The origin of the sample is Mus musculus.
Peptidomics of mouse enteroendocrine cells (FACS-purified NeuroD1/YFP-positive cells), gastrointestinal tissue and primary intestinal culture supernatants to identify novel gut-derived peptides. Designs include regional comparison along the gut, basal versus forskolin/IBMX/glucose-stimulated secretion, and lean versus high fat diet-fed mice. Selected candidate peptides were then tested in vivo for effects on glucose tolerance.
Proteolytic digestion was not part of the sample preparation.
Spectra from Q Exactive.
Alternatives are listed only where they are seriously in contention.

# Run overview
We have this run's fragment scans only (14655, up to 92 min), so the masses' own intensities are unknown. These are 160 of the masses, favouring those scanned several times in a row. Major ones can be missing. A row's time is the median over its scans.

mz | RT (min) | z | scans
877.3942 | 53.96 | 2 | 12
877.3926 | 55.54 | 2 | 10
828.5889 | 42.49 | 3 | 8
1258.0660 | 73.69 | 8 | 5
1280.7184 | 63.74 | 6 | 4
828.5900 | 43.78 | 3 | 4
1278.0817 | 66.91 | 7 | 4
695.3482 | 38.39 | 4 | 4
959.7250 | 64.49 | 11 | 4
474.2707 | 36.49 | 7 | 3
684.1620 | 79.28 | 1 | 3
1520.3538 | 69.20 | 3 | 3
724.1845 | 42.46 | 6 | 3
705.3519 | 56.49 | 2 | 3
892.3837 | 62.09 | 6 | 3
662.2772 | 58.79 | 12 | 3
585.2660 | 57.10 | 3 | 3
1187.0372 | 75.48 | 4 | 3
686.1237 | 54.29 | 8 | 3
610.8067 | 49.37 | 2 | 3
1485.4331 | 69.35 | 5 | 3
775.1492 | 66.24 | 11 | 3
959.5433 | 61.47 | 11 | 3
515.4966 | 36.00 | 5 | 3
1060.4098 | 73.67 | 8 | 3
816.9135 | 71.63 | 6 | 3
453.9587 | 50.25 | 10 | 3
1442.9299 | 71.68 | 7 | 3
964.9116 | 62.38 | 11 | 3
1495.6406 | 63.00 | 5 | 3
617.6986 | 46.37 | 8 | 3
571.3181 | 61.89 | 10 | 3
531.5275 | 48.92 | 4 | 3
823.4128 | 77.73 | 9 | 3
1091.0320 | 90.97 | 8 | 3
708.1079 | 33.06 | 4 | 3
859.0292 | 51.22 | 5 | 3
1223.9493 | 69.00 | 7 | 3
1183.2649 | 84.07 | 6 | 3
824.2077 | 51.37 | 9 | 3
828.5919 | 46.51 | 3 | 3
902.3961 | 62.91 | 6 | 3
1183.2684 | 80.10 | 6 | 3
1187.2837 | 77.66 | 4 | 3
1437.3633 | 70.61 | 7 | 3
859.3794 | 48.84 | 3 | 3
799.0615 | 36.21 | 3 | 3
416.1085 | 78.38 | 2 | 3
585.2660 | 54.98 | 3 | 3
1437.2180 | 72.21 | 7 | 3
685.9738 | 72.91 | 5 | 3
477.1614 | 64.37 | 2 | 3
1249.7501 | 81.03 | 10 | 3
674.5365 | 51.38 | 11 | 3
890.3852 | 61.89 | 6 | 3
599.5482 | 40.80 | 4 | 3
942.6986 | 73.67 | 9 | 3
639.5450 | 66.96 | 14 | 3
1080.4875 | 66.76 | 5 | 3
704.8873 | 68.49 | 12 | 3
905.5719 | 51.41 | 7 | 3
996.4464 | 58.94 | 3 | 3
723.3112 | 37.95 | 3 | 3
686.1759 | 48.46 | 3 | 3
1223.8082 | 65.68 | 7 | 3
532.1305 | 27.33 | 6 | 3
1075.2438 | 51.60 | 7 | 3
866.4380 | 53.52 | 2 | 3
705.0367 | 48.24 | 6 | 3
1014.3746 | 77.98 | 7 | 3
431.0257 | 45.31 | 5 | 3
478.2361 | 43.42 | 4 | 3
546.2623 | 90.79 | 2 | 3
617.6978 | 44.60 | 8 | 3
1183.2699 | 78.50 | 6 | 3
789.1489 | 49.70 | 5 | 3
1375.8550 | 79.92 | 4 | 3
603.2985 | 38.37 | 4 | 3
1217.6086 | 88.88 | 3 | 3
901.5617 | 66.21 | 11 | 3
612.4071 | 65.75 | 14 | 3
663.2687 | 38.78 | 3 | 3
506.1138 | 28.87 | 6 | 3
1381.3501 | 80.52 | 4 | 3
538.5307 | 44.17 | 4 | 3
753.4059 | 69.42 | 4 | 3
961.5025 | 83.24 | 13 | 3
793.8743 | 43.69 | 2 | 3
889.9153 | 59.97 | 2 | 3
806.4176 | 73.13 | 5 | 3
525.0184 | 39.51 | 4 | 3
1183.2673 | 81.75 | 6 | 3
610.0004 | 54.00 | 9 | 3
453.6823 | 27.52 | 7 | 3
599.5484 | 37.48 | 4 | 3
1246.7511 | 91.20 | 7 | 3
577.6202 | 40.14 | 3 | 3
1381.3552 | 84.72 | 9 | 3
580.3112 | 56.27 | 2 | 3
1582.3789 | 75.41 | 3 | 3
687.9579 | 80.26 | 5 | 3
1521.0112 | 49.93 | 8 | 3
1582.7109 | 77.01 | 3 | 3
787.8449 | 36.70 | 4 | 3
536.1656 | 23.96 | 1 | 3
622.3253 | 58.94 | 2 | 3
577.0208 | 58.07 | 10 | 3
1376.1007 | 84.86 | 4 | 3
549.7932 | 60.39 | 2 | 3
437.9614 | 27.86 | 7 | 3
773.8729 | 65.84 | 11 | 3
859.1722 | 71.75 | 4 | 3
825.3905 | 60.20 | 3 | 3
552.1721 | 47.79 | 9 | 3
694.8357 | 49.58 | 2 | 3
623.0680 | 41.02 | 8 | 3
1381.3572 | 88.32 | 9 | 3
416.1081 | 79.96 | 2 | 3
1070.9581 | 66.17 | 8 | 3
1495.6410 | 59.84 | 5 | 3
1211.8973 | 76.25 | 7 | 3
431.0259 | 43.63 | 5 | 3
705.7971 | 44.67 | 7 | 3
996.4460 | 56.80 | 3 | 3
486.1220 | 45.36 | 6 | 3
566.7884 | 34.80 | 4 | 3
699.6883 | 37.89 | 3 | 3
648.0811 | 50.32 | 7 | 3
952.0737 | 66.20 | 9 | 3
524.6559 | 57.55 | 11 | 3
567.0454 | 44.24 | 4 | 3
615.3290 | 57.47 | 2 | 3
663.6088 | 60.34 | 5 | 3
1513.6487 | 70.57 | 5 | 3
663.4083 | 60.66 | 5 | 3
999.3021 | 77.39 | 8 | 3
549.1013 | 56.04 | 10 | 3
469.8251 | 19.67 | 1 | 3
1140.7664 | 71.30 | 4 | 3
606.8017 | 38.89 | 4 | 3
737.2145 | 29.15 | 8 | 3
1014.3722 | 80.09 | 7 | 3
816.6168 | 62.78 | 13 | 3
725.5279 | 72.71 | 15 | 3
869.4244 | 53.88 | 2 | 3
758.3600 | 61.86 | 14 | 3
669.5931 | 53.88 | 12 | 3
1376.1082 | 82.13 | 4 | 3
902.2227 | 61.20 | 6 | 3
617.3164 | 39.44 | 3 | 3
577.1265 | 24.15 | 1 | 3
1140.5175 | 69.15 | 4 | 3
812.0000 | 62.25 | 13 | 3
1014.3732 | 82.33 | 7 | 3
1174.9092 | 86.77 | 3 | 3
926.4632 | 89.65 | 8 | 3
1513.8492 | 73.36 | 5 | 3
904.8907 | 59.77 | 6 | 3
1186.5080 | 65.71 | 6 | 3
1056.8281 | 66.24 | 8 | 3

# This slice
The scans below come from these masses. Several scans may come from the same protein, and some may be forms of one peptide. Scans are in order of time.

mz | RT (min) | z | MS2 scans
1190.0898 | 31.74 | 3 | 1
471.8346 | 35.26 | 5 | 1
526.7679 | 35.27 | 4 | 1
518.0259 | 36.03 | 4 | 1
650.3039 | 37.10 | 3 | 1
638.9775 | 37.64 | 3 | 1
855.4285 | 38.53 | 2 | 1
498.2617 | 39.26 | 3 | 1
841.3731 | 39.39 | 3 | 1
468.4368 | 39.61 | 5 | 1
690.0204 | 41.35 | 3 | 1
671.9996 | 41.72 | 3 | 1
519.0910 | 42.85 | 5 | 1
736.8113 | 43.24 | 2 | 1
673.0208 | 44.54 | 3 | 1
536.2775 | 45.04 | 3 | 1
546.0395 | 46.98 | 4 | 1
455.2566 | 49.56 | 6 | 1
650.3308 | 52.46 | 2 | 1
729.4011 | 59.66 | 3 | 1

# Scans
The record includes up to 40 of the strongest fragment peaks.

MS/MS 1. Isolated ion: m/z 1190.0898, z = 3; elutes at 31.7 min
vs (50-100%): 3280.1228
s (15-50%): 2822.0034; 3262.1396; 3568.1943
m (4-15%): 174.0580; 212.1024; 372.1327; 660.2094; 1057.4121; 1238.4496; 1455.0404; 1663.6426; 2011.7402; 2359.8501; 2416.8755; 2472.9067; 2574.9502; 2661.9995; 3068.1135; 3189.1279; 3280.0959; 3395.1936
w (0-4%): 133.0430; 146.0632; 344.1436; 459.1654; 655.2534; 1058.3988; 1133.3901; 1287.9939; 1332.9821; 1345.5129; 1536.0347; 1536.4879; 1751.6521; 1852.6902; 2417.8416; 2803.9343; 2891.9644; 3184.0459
Best match: unknown

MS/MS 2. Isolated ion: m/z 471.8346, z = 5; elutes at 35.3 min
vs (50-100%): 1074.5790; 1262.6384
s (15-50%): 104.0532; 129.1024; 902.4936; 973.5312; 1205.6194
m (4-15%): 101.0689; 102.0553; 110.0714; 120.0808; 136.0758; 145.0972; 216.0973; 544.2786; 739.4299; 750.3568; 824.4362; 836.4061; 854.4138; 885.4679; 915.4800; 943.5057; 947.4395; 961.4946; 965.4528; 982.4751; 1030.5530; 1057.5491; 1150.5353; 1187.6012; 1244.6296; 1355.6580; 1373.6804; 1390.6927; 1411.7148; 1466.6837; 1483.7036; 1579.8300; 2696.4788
Best match: MGTNKFASQQGMTAYGTRRHL (90%)
Protein: Calponin-1 (Cnn1, Q08091)
Explained peaks:
104.0532 → immonium M
110.0714 → immonium H
120.0808 → immonium F
136.0758 → immonium Y
216.0973 → int TN
739.4299 → y6
750.3568 → b7
885.4679 → y7-NH3
902.4936 → y7
947.4395 → b9-H2O
965.4528 → b9
973.5312 → y8
1057.5491 → y9-NH3
1074.5790 → y9
1150.5353 → b11
1187.6012 → y10-H2O
1205.6194 → y10
1244.6296 → y11-H2O
1262.6384 → y11
1373.6804 → y12-NH3
1390.6927 → y12

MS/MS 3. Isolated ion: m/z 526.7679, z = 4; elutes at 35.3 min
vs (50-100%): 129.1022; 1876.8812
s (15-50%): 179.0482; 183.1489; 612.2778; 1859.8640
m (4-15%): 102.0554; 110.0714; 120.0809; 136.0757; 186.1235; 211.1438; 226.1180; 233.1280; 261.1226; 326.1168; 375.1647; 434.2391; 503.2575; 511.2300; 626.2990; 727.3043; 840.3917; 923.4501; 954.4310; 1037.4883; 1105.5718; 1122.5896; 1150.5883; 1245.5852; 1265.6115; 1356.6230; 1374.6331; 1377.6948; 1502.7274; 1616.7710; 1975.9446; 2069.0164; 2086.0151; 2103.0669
Best match: KVPYNKEYKNLDTGKFC[+57.0215] (99%)
Protein: Phospholipase A2 (Pla2g1b, Q9Z0Y2)
Explained peaks:
102.0554 → immonium E
120.0809 → immonium F
136.0757 → immonium Y
179.0482 → y1
186.1235 → int GK
211.1438 → b2-NH3
233.1280 → int PY-CO
261.1226 → int PY
326.1168 → y2
375.1647 → int PYN
434.2391 → int TGKF
503.2575 → b8-NH3^2
511.2300 → y4
612.2778 → y5
626.2990 → y15^3
727.3043 → y6
840.3917 → y7
954.4310 → y8
1245.5852 → y10
1356.6230 → y11-H2O
1374.6331 → y11
1502.7274 → y12
1616.7710 → y13
1859.8640 → y15-NH3
1876.8812 → y15
1975.9446 → y16

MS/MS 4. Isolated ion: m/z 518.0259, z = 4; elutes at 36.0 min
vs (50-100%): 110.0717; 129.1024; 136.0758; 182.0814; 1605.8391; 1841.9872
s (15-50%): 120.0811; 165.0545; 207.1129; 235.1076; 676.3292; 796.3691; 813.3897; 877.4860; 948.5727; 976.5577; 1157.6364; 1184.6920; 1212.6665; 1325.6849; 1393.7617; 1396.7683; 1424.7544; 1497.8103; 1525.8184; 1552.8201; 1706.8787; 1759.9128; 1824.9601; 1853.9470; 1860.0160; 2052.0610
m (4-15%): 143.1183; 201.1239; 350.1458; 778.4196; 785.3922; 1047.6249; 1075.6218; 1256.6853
Best match: KSFTPDHVVYARSKTAVY (90%)
Protein: Caveolae-associated protein 1 (Cavin1, O54724)
Explained peaks:
110.0717 → immonium H
120.0811 → immonium F
136.0758 → immonium Y
182.0814 → y1
207.1129 → int SF-CO
235.1076 → int SF
350.1458 → int PDH
676.3292 → b6
785.3922 → a7
796.3691 → b7-NH3
813.3897 → b7
877.4860 → y8-H2O
1157.6364 → y10
1393.7617 → y12
1605.8391 → y14
1706.8787 → y15
1853.9470 → y16

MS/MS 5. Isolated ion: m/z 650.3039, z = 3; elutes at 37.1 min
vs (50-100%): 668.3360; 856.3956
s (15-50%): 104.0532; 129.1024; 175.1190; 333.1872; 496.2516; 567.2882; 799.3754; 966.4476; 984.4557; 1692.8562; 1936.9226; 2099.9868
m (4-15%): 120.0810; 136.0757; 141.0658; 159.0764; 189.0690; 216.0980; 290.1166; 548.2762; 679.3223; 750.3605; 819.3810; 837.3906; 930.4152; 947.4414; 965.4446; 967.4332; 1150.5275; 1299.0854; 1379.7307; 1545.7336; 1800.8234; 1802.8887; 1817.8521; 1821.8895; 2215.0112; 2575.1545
Relative to scan 2, the neutral mass is about 406.25 Da lighter. Recurring here: that scan's b7, b9 and b11. Moved by the same mass: scan 2's y6 to 333.1872 (y3 here), y7 to 496.2516 (y4 here), y8 to 567.2882 (y5 here), y9 to 668.3360 (y6 here), y10 to 799.3754 (y7 here).
Best match: MGTNKFASQQGMTAYGTR (99%)
Protein: Calponin-1 (Cnn1, Q08091)
Explained peaks:
104.0532 → immonium M
120.0810 → immonium F
136.0757 → immonium Y
141.0658 → int GT-H2O
159.0764 → int GT
175.1190 → y1
189.0690 → b2
216.0980 → int TN
290.1166 → b3
333.1872 → y3
496.2516 → y4
567.2882 → y5
668.3360 → y6
679.3223 → b6
750.3605 → b7
799.3754 → y7
819.3810 → b8-H2O
837.3906 → b8
856.3956 → y8
947.4414 → b9-H2O
965.4446 → b9
966.4476 → y9-H2O
967.4332 → y9-NH3
984.4557 → y9
1150.5275 → b11
1545.7336 → y14
1800.8234 → y17-NH3
1817.8521 → y17

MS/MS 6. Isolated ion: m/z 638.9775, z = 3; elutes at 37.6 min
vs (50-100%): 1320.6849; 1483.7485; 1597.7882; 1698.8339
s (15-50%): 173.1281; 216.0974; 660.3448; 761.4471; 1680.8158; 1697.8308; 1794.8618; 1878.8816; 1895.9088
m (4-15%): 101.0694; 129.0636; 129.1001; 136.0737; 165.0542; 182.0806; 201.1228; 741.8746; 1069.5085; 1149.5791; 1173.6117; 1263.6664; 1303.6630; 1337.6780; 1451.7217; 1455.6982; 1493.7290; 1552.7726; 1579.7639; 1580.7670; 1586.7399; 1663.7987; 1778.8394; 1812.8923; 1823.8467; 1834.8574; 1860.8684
Best match: SLQMGSNKGASQRGMTVY (90%)
Protein: Calponin-1 (Cnn1, Q08091)
Explained peaks:
101.0694 → immonium Q
136.0737 → immonium Y
173.1281 → a2
182.0806 → y1
201.1228 → b2
1069.5085 → y10
1455.6982 → y14
1586.7399 → y15

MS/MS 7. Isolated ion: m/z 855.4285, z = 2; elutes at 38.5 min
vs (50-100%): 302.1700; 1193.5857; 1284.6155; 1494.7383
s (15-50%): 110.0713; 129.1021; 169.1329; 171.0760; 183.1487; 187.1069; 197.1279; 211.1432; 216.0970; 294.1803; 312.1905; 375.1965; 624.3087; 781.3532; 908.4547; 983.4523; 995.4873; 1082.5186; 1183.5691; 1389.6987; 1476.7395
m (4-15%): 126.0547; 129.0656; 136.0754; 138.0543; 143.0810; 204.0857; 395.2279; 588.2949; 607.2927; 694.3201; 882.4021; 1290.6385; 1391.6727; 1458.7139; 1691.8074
Best match: NTPLTTSSGNLHGQPVS (99%)
Protein: Arginase-1 (Arg1, Q61176)
Explained peaks:
110.0713 → immonium H
169.1329 → int PV-CO
183.1487 → int PL-CO
187.1069 → y2-H2O
197.1279 → int PV
211.1432 → int PL
216.0970 → b2
294.1803 → int TPL-H2O
302.1700 → y3
312.1905 → int TPL
624.3087 → y6
908.4547 → y9
995.4873 → y10
1082.5186 → y11
1183.5691 → y12
1284.6155 → y13
1476.7395 → y15-H2O
1494.7383 → y15

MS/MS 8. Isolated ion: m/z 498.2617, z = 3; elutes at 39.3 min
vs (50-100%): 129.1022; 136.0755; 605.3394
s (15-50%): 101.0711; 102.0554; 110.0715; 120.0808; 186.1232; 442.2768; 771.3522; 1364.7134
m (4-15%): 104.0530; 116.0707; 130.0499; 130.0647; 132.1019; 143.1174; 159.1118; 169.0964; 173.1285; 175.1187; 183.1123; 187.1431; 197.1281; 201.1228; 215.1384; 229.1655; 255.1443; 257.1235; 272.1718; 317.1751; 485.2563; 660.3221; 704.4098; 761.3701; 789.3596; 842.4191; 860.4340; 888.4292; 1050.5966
Best match: GASQRGMTVYGLPR (90%)
Protein: Calponin-1 (Cnn1, Q08091)
Explained peaks:
101.0711 → a2
104.0530 → immonium M
136.0755 → immonium Y
173.1285 → int TV-CO
175.1187 → y1
183.1123 → int TV-H2O
201.1228 → int TV
255.1443 → y2-NH3
272.1718 → y2
442.2768 → y4
605.3394 → y5
704.4098 → y6
761.3701 → a8
771.3522 → b8-H2O
789.3596 → b8
860.4340 → a9
888.4292 → b9
1364.7134 → y12

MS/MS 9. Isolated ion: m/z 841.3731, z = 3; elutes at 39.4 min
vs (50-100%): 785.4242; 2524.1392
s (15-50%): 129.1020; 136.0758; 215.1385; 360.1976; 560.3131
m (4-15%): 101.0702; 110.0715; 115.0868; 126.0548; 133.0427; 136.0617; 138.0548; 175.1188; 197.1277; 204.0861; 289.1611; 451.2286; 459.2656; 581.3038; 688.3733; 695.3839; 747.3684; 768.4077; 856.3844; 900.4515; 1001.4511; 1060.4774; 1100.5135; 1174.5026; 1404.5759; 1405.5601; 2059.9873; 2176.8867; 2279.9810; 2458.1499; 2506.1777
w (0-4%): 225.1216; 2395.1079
Best match: ELGGKNPC[+57.0215]YVDDNC[+57.0215]DPQTVANR (99%)
Protein: Aldehyde dehydrogenase family 3 member B2 (Aldh3b2, E9Q3E1) (or a close relative)
Explained peaks:
101.0702 → immonium Q
133.0427 → immonium C(cam)
136.0758 → immonium Y
175.1188 → y1
215.1385 → a2
225.1216 → b2-H2O
289.1611 → y2
360.1976 → y3
459.2656 → y4
560.3131 → y5
581.3038 → b6-H2O
688.3733 → y6
785.4242 → y7
900.4515 → y8
1001.4511 → b9-H2O
1060.4774 → y9
1100.5135 → b10-H2O
1174.5026 → b21^2
1404.5759 → y12
2279.9810 → y20

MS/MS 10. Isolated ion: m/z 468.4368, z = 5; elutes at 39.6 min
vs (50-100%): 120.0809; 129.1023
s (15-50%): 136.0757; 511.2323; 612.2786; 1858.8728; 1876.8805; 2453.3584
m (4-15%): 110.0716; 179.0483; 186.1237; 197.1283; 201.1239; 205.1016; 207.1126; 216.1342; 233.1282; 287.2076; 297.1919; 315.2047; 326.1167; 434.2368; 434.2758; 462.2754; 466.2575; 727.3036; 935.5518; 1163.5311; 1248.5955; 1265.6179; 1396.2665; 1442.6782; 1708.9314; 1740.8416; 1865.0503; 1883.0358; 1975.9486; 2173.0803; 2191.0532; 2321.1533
Relative to scan 3, this peptide measures about 234.11 Da heavier. Recurring here: scan 3's y1, y2, y4, y5, y6, y15 and y16.
Best match: FSKVPYNKEYKNLDTGKFC[+57.0215] (90%)
Protein: Phospholipase A2 (Pla2g1b, Q9Z0Y2)
Explained peaks:
120.0809 → immonium F
136.0757 → immonium Y
179.0483 → y1
186.1237 → int GK
197.1283 → int VP
207.1126 → a2
216.1342 → int SK
326.1167 → y2
434.2368 → int TGKF
434.2758 → a4
462.2754 → b4
511.2323 → y4
612.2786 → y5
727.3036 → y6
1858.8728 → y15-H2O
1876.8805 → y15
1975.9486 → y16
2173.0803 → y18-H2O
2191.0532 → y18

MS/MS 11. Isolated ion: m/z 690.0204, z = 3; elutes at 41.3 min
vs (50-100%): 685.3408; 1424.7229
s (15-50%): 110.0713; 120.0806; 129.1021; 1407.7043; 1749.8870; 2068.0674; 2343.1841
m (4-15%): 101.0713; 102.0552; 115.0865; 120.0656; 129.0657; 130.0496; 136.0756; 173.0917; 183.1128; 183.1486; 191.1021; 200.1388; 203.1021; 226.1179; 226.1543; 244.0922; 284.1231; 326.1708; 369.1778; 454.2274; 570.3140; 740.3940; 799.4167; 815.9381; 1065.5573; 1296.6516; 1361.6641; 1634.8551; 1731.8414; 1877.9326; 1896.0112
Best match: RHLYDPKLGTDQPLDQAT (90%)
Protein: Calponin-1 (Cnn1, Q08091)
Explained peaks:
101.0713 → immonium Q
102.0552 → y1-H2O
110.0713 → immonium H
120.0656 → y1
136.0756 → immonium Y
173.0917 → y2-H2O
191.1021 → y2
226.1179 → int QP
226.1543 → int PK
244.0922 → int DQ
326.1708 → int PLD
454.2274 → int DQPL
570.3140 → b4
685.3408 → b5
1407.7043 → b12-NH3
1424.7229 → b12
1634.8551 → b14
1749.8870 → b15
1877.9326 → b16

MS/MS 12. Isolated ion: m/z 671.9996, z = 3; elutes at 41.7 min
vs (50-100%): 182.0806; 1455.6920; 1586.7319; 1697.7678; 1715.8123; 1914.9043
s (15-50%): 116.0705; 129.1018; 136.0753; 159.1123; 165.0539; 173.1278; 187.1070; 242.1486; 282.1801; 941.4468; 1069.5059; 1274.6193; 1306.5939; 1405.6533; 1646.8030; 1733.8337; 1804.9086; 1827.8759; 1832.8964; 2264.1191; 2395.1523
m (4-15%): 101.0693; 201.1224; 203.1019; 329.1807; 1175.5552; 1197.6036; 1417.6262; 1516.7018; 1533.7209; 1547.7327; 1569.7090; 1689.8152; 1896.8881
Relative to scan 6, this peptide measures about 99.07 Da heavier. Shared peaks include that scan's y1, y10, y14 and y15.
Best match: VSLQMGSNKGASQRGMTVY (99%)
Protein: Calponin-1 (Cnn1, Q08091)
Explained peaks:
101.0693 → immonium Q
136.0753 → immonium Y
159.1123 → a2
173.1278 → int SL-CO
182.0806 → y1
187.1070 → b2
201.1224 → int SL
242.1486 → int LQ
282.1801 → b3-H2O
329.1807 → int SLQ
941.4468 → y8
1069.5059 → y10
1197.6036 → y11
1455.6920 → y14
1569.7090 → y15-NH3
1586.7319 → y15
1697.7678 → y16-NH3
1715.8123 → b17-H2O
1733.8337 → b17
1804.9086 → a18
1827.8759 → y17
1832.8964 → b18
1896.8881 → y18-H2O
1914.9043 → y18

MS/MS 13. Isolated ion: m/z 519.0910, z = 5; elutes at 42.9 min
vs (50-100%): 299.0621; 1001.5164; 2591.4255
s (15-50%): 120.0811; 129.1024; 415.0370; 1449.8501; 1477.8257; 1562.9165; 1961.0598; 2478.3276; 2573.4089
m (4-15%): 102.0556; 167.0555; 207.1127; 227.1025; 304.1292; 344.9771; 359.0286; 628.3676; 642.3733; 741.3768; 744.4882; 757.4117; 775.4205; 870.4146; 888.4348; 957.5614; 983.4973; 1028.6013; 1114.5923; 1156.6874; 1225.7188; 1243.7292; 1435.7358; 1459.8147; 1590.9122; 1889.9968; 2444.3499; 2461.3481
Best match: FKRLNINAAKSSFLPEEEKKEL (90%)
Protein: Adenosine deaminase (Ada, P03958)
Explained peaks:
102.0556 → immonium E
120.0811 → immonium F
628.3676 → y5-H2O
642.3733 → b5-NH3
741.3768 → int PEEEKK
757.4117 → y6-H2O
775.4205 → y6
957.5614 → b8
983.4973 → y8-H2O
1001.5164 → y8
1028.6013 → b9
1114.5923 → y9
1156.6874 → b10
1225.7188 → b11-H2O
1243.7292 → b11
1435.7358 → y12
1459.8147 → b13-H2O
1477.8257 → b13
1562.9165 → a14
1590.9122 → b14
2444.3499 → y21
2591.4255 → p

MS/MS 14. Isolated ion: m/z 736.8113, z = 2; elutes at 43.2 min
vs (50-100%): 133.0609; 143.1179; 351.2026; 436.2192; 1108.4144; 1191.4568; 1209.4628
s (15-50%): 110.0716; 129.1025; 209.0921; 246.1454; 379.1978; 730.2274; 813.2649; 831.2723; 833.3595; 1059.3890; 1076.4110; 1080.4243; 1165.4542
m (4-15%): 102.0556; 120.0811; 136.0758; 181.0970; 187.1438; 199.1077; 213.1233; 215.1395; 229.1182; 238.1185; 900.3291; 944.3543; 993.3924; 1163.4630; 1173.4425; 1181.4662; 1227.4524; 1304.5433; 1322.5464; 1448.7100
Best match: EPGLGMEHC[+57.0215]DTLN (90%)
Protein: Calponin-1 (Cnn1, Q08091)
Explained peaks:
102.0556 → a1
110.0716 → immonium H
133.0609 → y1
187.1438 → int TL-CO
199.1077 → a2
209.0921 → b2-H2O
215.1395 → int TL
229.1182 → y2-NH3
246.1454 → y2
379.1978 → b4-H2O
436.2192 → b5-H2O
833.3595 → b8-H2O
993.3924 → b9-H2O
1059.3890 → y9-NH3
1076.4110 → y9
1108.4144 → b10-H2O
1209.4628 → b11-H2O
1227.4524 → b11
1322.5464 → b12-H2O

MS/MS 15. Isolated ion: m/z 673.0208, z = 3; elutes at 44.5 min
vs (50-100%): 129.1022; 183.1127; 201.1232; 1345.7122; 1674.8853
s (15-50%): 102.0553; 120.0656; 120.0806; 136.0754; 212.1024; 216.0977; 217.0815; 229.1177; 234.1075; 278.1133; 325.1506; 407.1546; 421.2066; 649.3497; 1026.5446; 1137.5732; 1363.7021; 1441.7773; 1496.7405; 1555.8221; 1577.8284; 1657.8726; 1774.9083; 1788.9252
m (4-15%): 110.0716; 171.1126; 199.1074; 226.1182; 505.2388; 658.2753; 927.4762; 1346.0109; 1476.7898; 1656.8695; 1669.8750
Best match: EVNPTLGKTAEEVKSTVNT (90%)
Protein: Arginase-1 (Arg1, Q61176)
Explained peaks:
102.0553 → a1
120.0656 → y1
171.1126 → int LG
199.1074 → int PT
201.1232 → a2
212.1024 → int NP
216.0977 → y2-H2O
217.0815 → y2-NH3
229.1177 → b2
234.1075 → y2
325.1506 → b3-H2O
649.3497 → y6
1363.7021 → y13
1476.7898 → y14
1577.8284 → y15
1656.8695 → y16-H2O
1657.8726 → y16-NH3
1674.8853 → y16
1788.9252 → y17

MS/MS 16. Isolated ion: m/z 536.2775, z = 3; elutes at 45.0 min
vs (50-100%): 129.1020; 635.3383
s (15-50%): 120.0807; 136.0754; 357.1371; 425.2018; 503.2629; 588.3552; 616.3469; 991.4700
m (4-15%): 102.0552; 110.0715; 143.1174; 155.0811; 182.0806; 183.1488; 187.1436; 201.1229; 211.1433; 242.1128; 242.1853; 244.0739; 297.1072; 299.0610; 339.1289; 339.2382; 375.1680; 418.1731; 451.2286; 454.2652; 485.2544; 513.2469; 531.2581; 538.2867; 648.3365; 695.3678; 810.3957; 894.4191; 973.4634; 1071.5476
Best match: IKC[+57.0215]TIPGSDPLKDY (99%)
Protein: Phospholipase A2 (Pla2g1b, Q9Z0Y2)
Explained peaks:
136.0754 → immonium Y
182.0806 → y1
242.1128 → int PGS
242.1853 → b2
297.1072 → y2
339.2382 → int PLK
357.1371 → int PGSD
375.1680 → int C[+57.0215]TI
425.2018 → y3
454.2652 → int DPLK
485.2544 → b4-H2O
503.2629 → b4
538.2867 → y4
588.3552 → a5
616.3469 → b5
635.3383 → y5
894.4191 → y8
973.4634 → y9-H2O
991.4700 → y9

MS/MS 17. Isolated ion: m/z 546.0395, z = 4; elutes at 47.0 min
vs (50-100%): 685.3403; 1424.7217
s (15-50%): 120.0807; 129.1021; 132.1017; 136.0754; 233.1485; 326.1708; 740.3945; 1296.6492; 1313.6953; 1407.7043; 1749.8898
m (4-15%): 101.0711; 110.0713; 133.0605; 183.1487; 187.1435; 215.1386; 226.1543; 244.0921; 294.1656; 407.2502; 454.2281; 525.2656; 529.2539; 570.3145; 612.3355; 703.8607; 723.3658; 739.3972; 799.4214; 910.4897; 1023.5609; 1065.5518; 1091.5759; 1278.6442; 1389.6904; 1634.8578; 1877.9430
Compared with scan 11, this peptide measures about 113.09 Da heavier. The peaks in common include scan 11's b4, b5, b12, b14, b15 and b16. Moved by the same mass: that scan's y1 to 233.1485 (y2 here).
Best match: RHLYDPKLGTDQPLDQATI (99%)
Protein: Calponin-1 (Cnn1, Q08091)
Explained peaks:
101.0711 → immonium Q
110.0713 → immonium H
132.1017 → y1
136.0754 → immonium Y
215.1386 → y2-H2O
226.1543 → int PK
233.1485 → y2
244.0921 → int DQ
294.1656 → b2
326.1708 → int PLD
407.2502 → b3
454.2281 → int DQPL
525.2656 → int PLDQA
529.2539 → y5-H2O
570.3145 → b4
612.3355 → int PKLGTD
685.3403 → b5
703.8607 → b12-H2O^2
739.3972 → y7-H2O
910.4897 → b7
1023.5609 → b8
1278.6442 → b11-H2O
1296.6492 → b11
1407.7043 → b12-NH3
1424.7217 → b12
1634.8578 → b14
1749.8898 → b15
1877.9430 → b16

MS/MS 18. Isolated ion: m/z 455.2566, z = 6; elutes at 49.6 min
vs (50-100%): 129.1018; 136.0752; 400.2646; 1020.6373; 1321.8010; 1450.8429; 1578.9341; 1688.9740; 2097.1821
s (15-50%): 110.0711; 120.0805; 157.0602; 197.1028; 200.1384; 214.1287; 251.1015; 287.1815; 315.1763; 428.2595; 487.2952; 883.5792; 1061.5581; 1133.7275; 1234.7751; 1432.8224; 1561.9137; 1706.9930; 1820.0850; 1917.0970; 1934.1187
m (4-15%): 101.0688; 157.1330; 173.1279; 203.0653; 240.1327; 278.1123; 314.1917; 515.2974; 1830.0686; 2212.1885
Best match: GRTLSDYNIQKESTLHLVLRLRGG (99%)
Protein: Ubiquitin-ribosomal protein eL40 fusion protein (Uba52, P62984) (or a close relative)
Explained peaks:
110.0711 → immonium H
136.0752 → immonium Y
197.1028 → b2-NH3
203.0653 → int SD
214.1287 → b2
278.1123 → int YN
287.1815 → a3
315.1763 → b3
400.2646 → a4
428.2595 → b4
883.5792 → y8
1020.6373 → y9
1133.7275 → y10
1234.7751 → y11
1321.8010 → y12
1432.8224 → y13-H2O
1450.8429 → y13
1561.9137 → y14-NH3
1578.9341 → y14
1688.9740 → y15-H2O
1706.9930 → y15
1820.0850 → y16
1917.0970 → y17-NH3
1934.1187 → y17
2097.1821 → y18

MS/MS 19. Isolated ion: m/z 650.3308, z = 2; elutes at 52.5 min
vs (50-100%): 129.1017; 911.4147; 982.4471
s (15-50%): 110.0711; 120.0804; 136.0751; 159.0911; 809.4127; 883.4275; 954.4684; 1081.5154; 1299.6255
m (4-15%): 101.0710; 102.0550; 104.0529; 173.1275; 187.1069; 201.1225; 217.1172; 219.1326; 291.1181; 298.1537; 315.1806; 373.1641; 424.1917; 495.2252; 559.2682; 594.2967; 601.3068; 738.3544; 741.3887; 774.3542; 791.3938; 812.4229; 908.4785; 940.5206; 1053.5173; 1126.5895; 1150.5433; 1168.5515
Best match: [+42.0106]-MWKASAGHAVSI (99%)
Protein: Src substrate cortactin (Cttn, Q60598)
Explained peaks:
104.0529 → immonium M
110.0711 → immonium H
159.0911 → immonium W
187.1069 → int VS
201.1225 → y2-H2O
219.1326 → y2
315.1806 → int WK
559.2682 → b4
741.3887 → y8
774.3542 → b7
812.4229 → y9
911.4147 → b8
940.5206 → y10
982.4471 → b9
1053.5173 → a10
1081.5154 → b10
1126.5895 → y11
1150.5433 → b11-H2O
1168.5515 → b11

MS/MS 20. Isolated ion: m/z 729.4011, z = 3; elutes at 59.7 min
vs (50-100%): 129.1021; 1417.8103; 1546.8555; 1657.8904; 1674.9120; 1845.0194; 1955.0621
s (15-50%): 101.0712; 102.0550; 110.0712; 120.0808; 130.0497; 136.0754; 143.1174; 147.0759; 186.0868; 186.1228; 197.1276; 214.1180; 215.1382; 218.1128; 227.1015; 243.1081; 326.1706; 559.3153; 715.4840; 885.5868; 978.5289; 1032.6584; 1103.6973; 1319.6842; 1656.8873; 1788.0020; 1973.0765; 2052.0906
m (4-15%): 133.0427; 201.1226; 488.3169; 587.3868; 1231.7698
Best match: VNQGLQEGEQAFGIKVRSIL (99%)
Protein: Adenosine deaminase (Ada, P03958)
Explained peaks:
101.0712 → immonium Q
102.0550 → immonium E
120.0808 → immonium F
186.0868 → int QG
186.1228 → a2
201.1226 → int SI
214.1180 → b2
243.1081 → int NQ
488.3169 → y4
587.3868 → y5
715.4840 → y6
885.5868 → y8
978.5289 → y18-NH3^2
1032.6584 → y9
1103.6973 → y10
1417.8103 → y13
1546.8555 → y14
1656.8873 → y15-H2O
1657.8904 → y15-NH3
1674.9120 → y15
1788.0020 → y16
1845.0194 → y17
1955.0621 → y18-H2O
1973.0765 → y18

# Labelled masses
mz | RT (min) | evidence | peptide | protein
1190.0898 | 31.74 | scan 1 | unlabelled | -
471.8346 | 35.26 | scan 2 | MGTNKFASQQGMTAYGTRRHL | Cnn1
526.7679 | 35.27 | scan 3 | KVPYNKEYKNLDTGKFC[+57.0215] | Pla2g1b
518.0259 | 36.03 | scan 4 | KSFTPDHVVYARSKTAVY | Cavin1
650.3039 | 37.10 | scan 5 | MGTNKFASQQGMTAYGTR | Cnn1
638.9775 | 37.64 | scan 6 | SLQMGSNKGASQRGMTVY | Cnn1
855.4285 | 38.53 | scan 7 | NTPLTTSSGNLHGQPVS | Arg1
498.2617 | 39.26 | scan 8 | GASQRGMTVYGLPR | Cnn1
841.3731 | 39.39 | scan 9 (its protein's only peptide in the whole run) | ELGGKNPC[+57.0215]YVDDNC[+57.0215]DPQTVANR | Aldh3b2 (or a close relative) (rests on one peptide)
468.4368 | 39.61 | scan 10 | FSKVPYNKEYKNLDTGKFC[+57.0215] | Pla2g1b
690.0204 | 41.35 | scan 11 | RHLYDPKLGTDQPLDQAT | Cnn1
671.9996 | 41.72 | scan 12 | VSLQMGSNKGASQRGMTVY | Cnn1
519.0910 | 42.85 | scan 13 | FKRLNINAAKSSFLPEEEKKEL | Ada
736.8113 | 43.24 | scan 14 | EPGLGMEHC[+57.0215]DTLN | Cnn1
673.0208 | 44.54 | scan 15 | EVNPTLGKTAEEVKSTVNT | Arg1
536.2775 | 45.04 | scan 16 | IKC[+57.0215]TIPGSDPLKDY | Pla2g1b
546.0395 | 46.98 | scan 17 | RHLYDPKLGTDQPLDQATI | Cnn1
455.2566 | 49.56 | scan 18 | GRTLSDYNIQKESTLHLVLRLRGG | Uba52 (or a close relative)
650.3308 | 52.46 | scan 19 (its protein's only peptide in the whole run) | [+42.0106]-MWKASAGHAVSI | Cttn (rests on one peptide)
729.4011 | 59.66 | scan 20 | VNQGLQEGEQAFGIKVRSIL | Ada

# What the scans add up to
- Scans 2, 5, 6, 8, 11, 12, 14 and 17: 8 peptides of Calponin-1 (Cnn1, Q08091). These scans cover residues 168-204 and 230-265 of its 297 residues.
- Scans 3, 10 and 16: 3 peptides of Phospholipase A2 (Pla2g1b, Q9Z0Y2). These scans cover residues 31-44 and 128-146 of its 146 residues.
- Scans 7 and 15: 2 peptides of Arginase-1 (Arg1, Q61176). These scans cover residues 130-146 and 277-295 of its 323 residues.
- Scans 13 and 20: 2 peptides of Adenosine deaminase (Ada, P03958). These scans cover residues 133-152 and 322-343 of its 352 residues.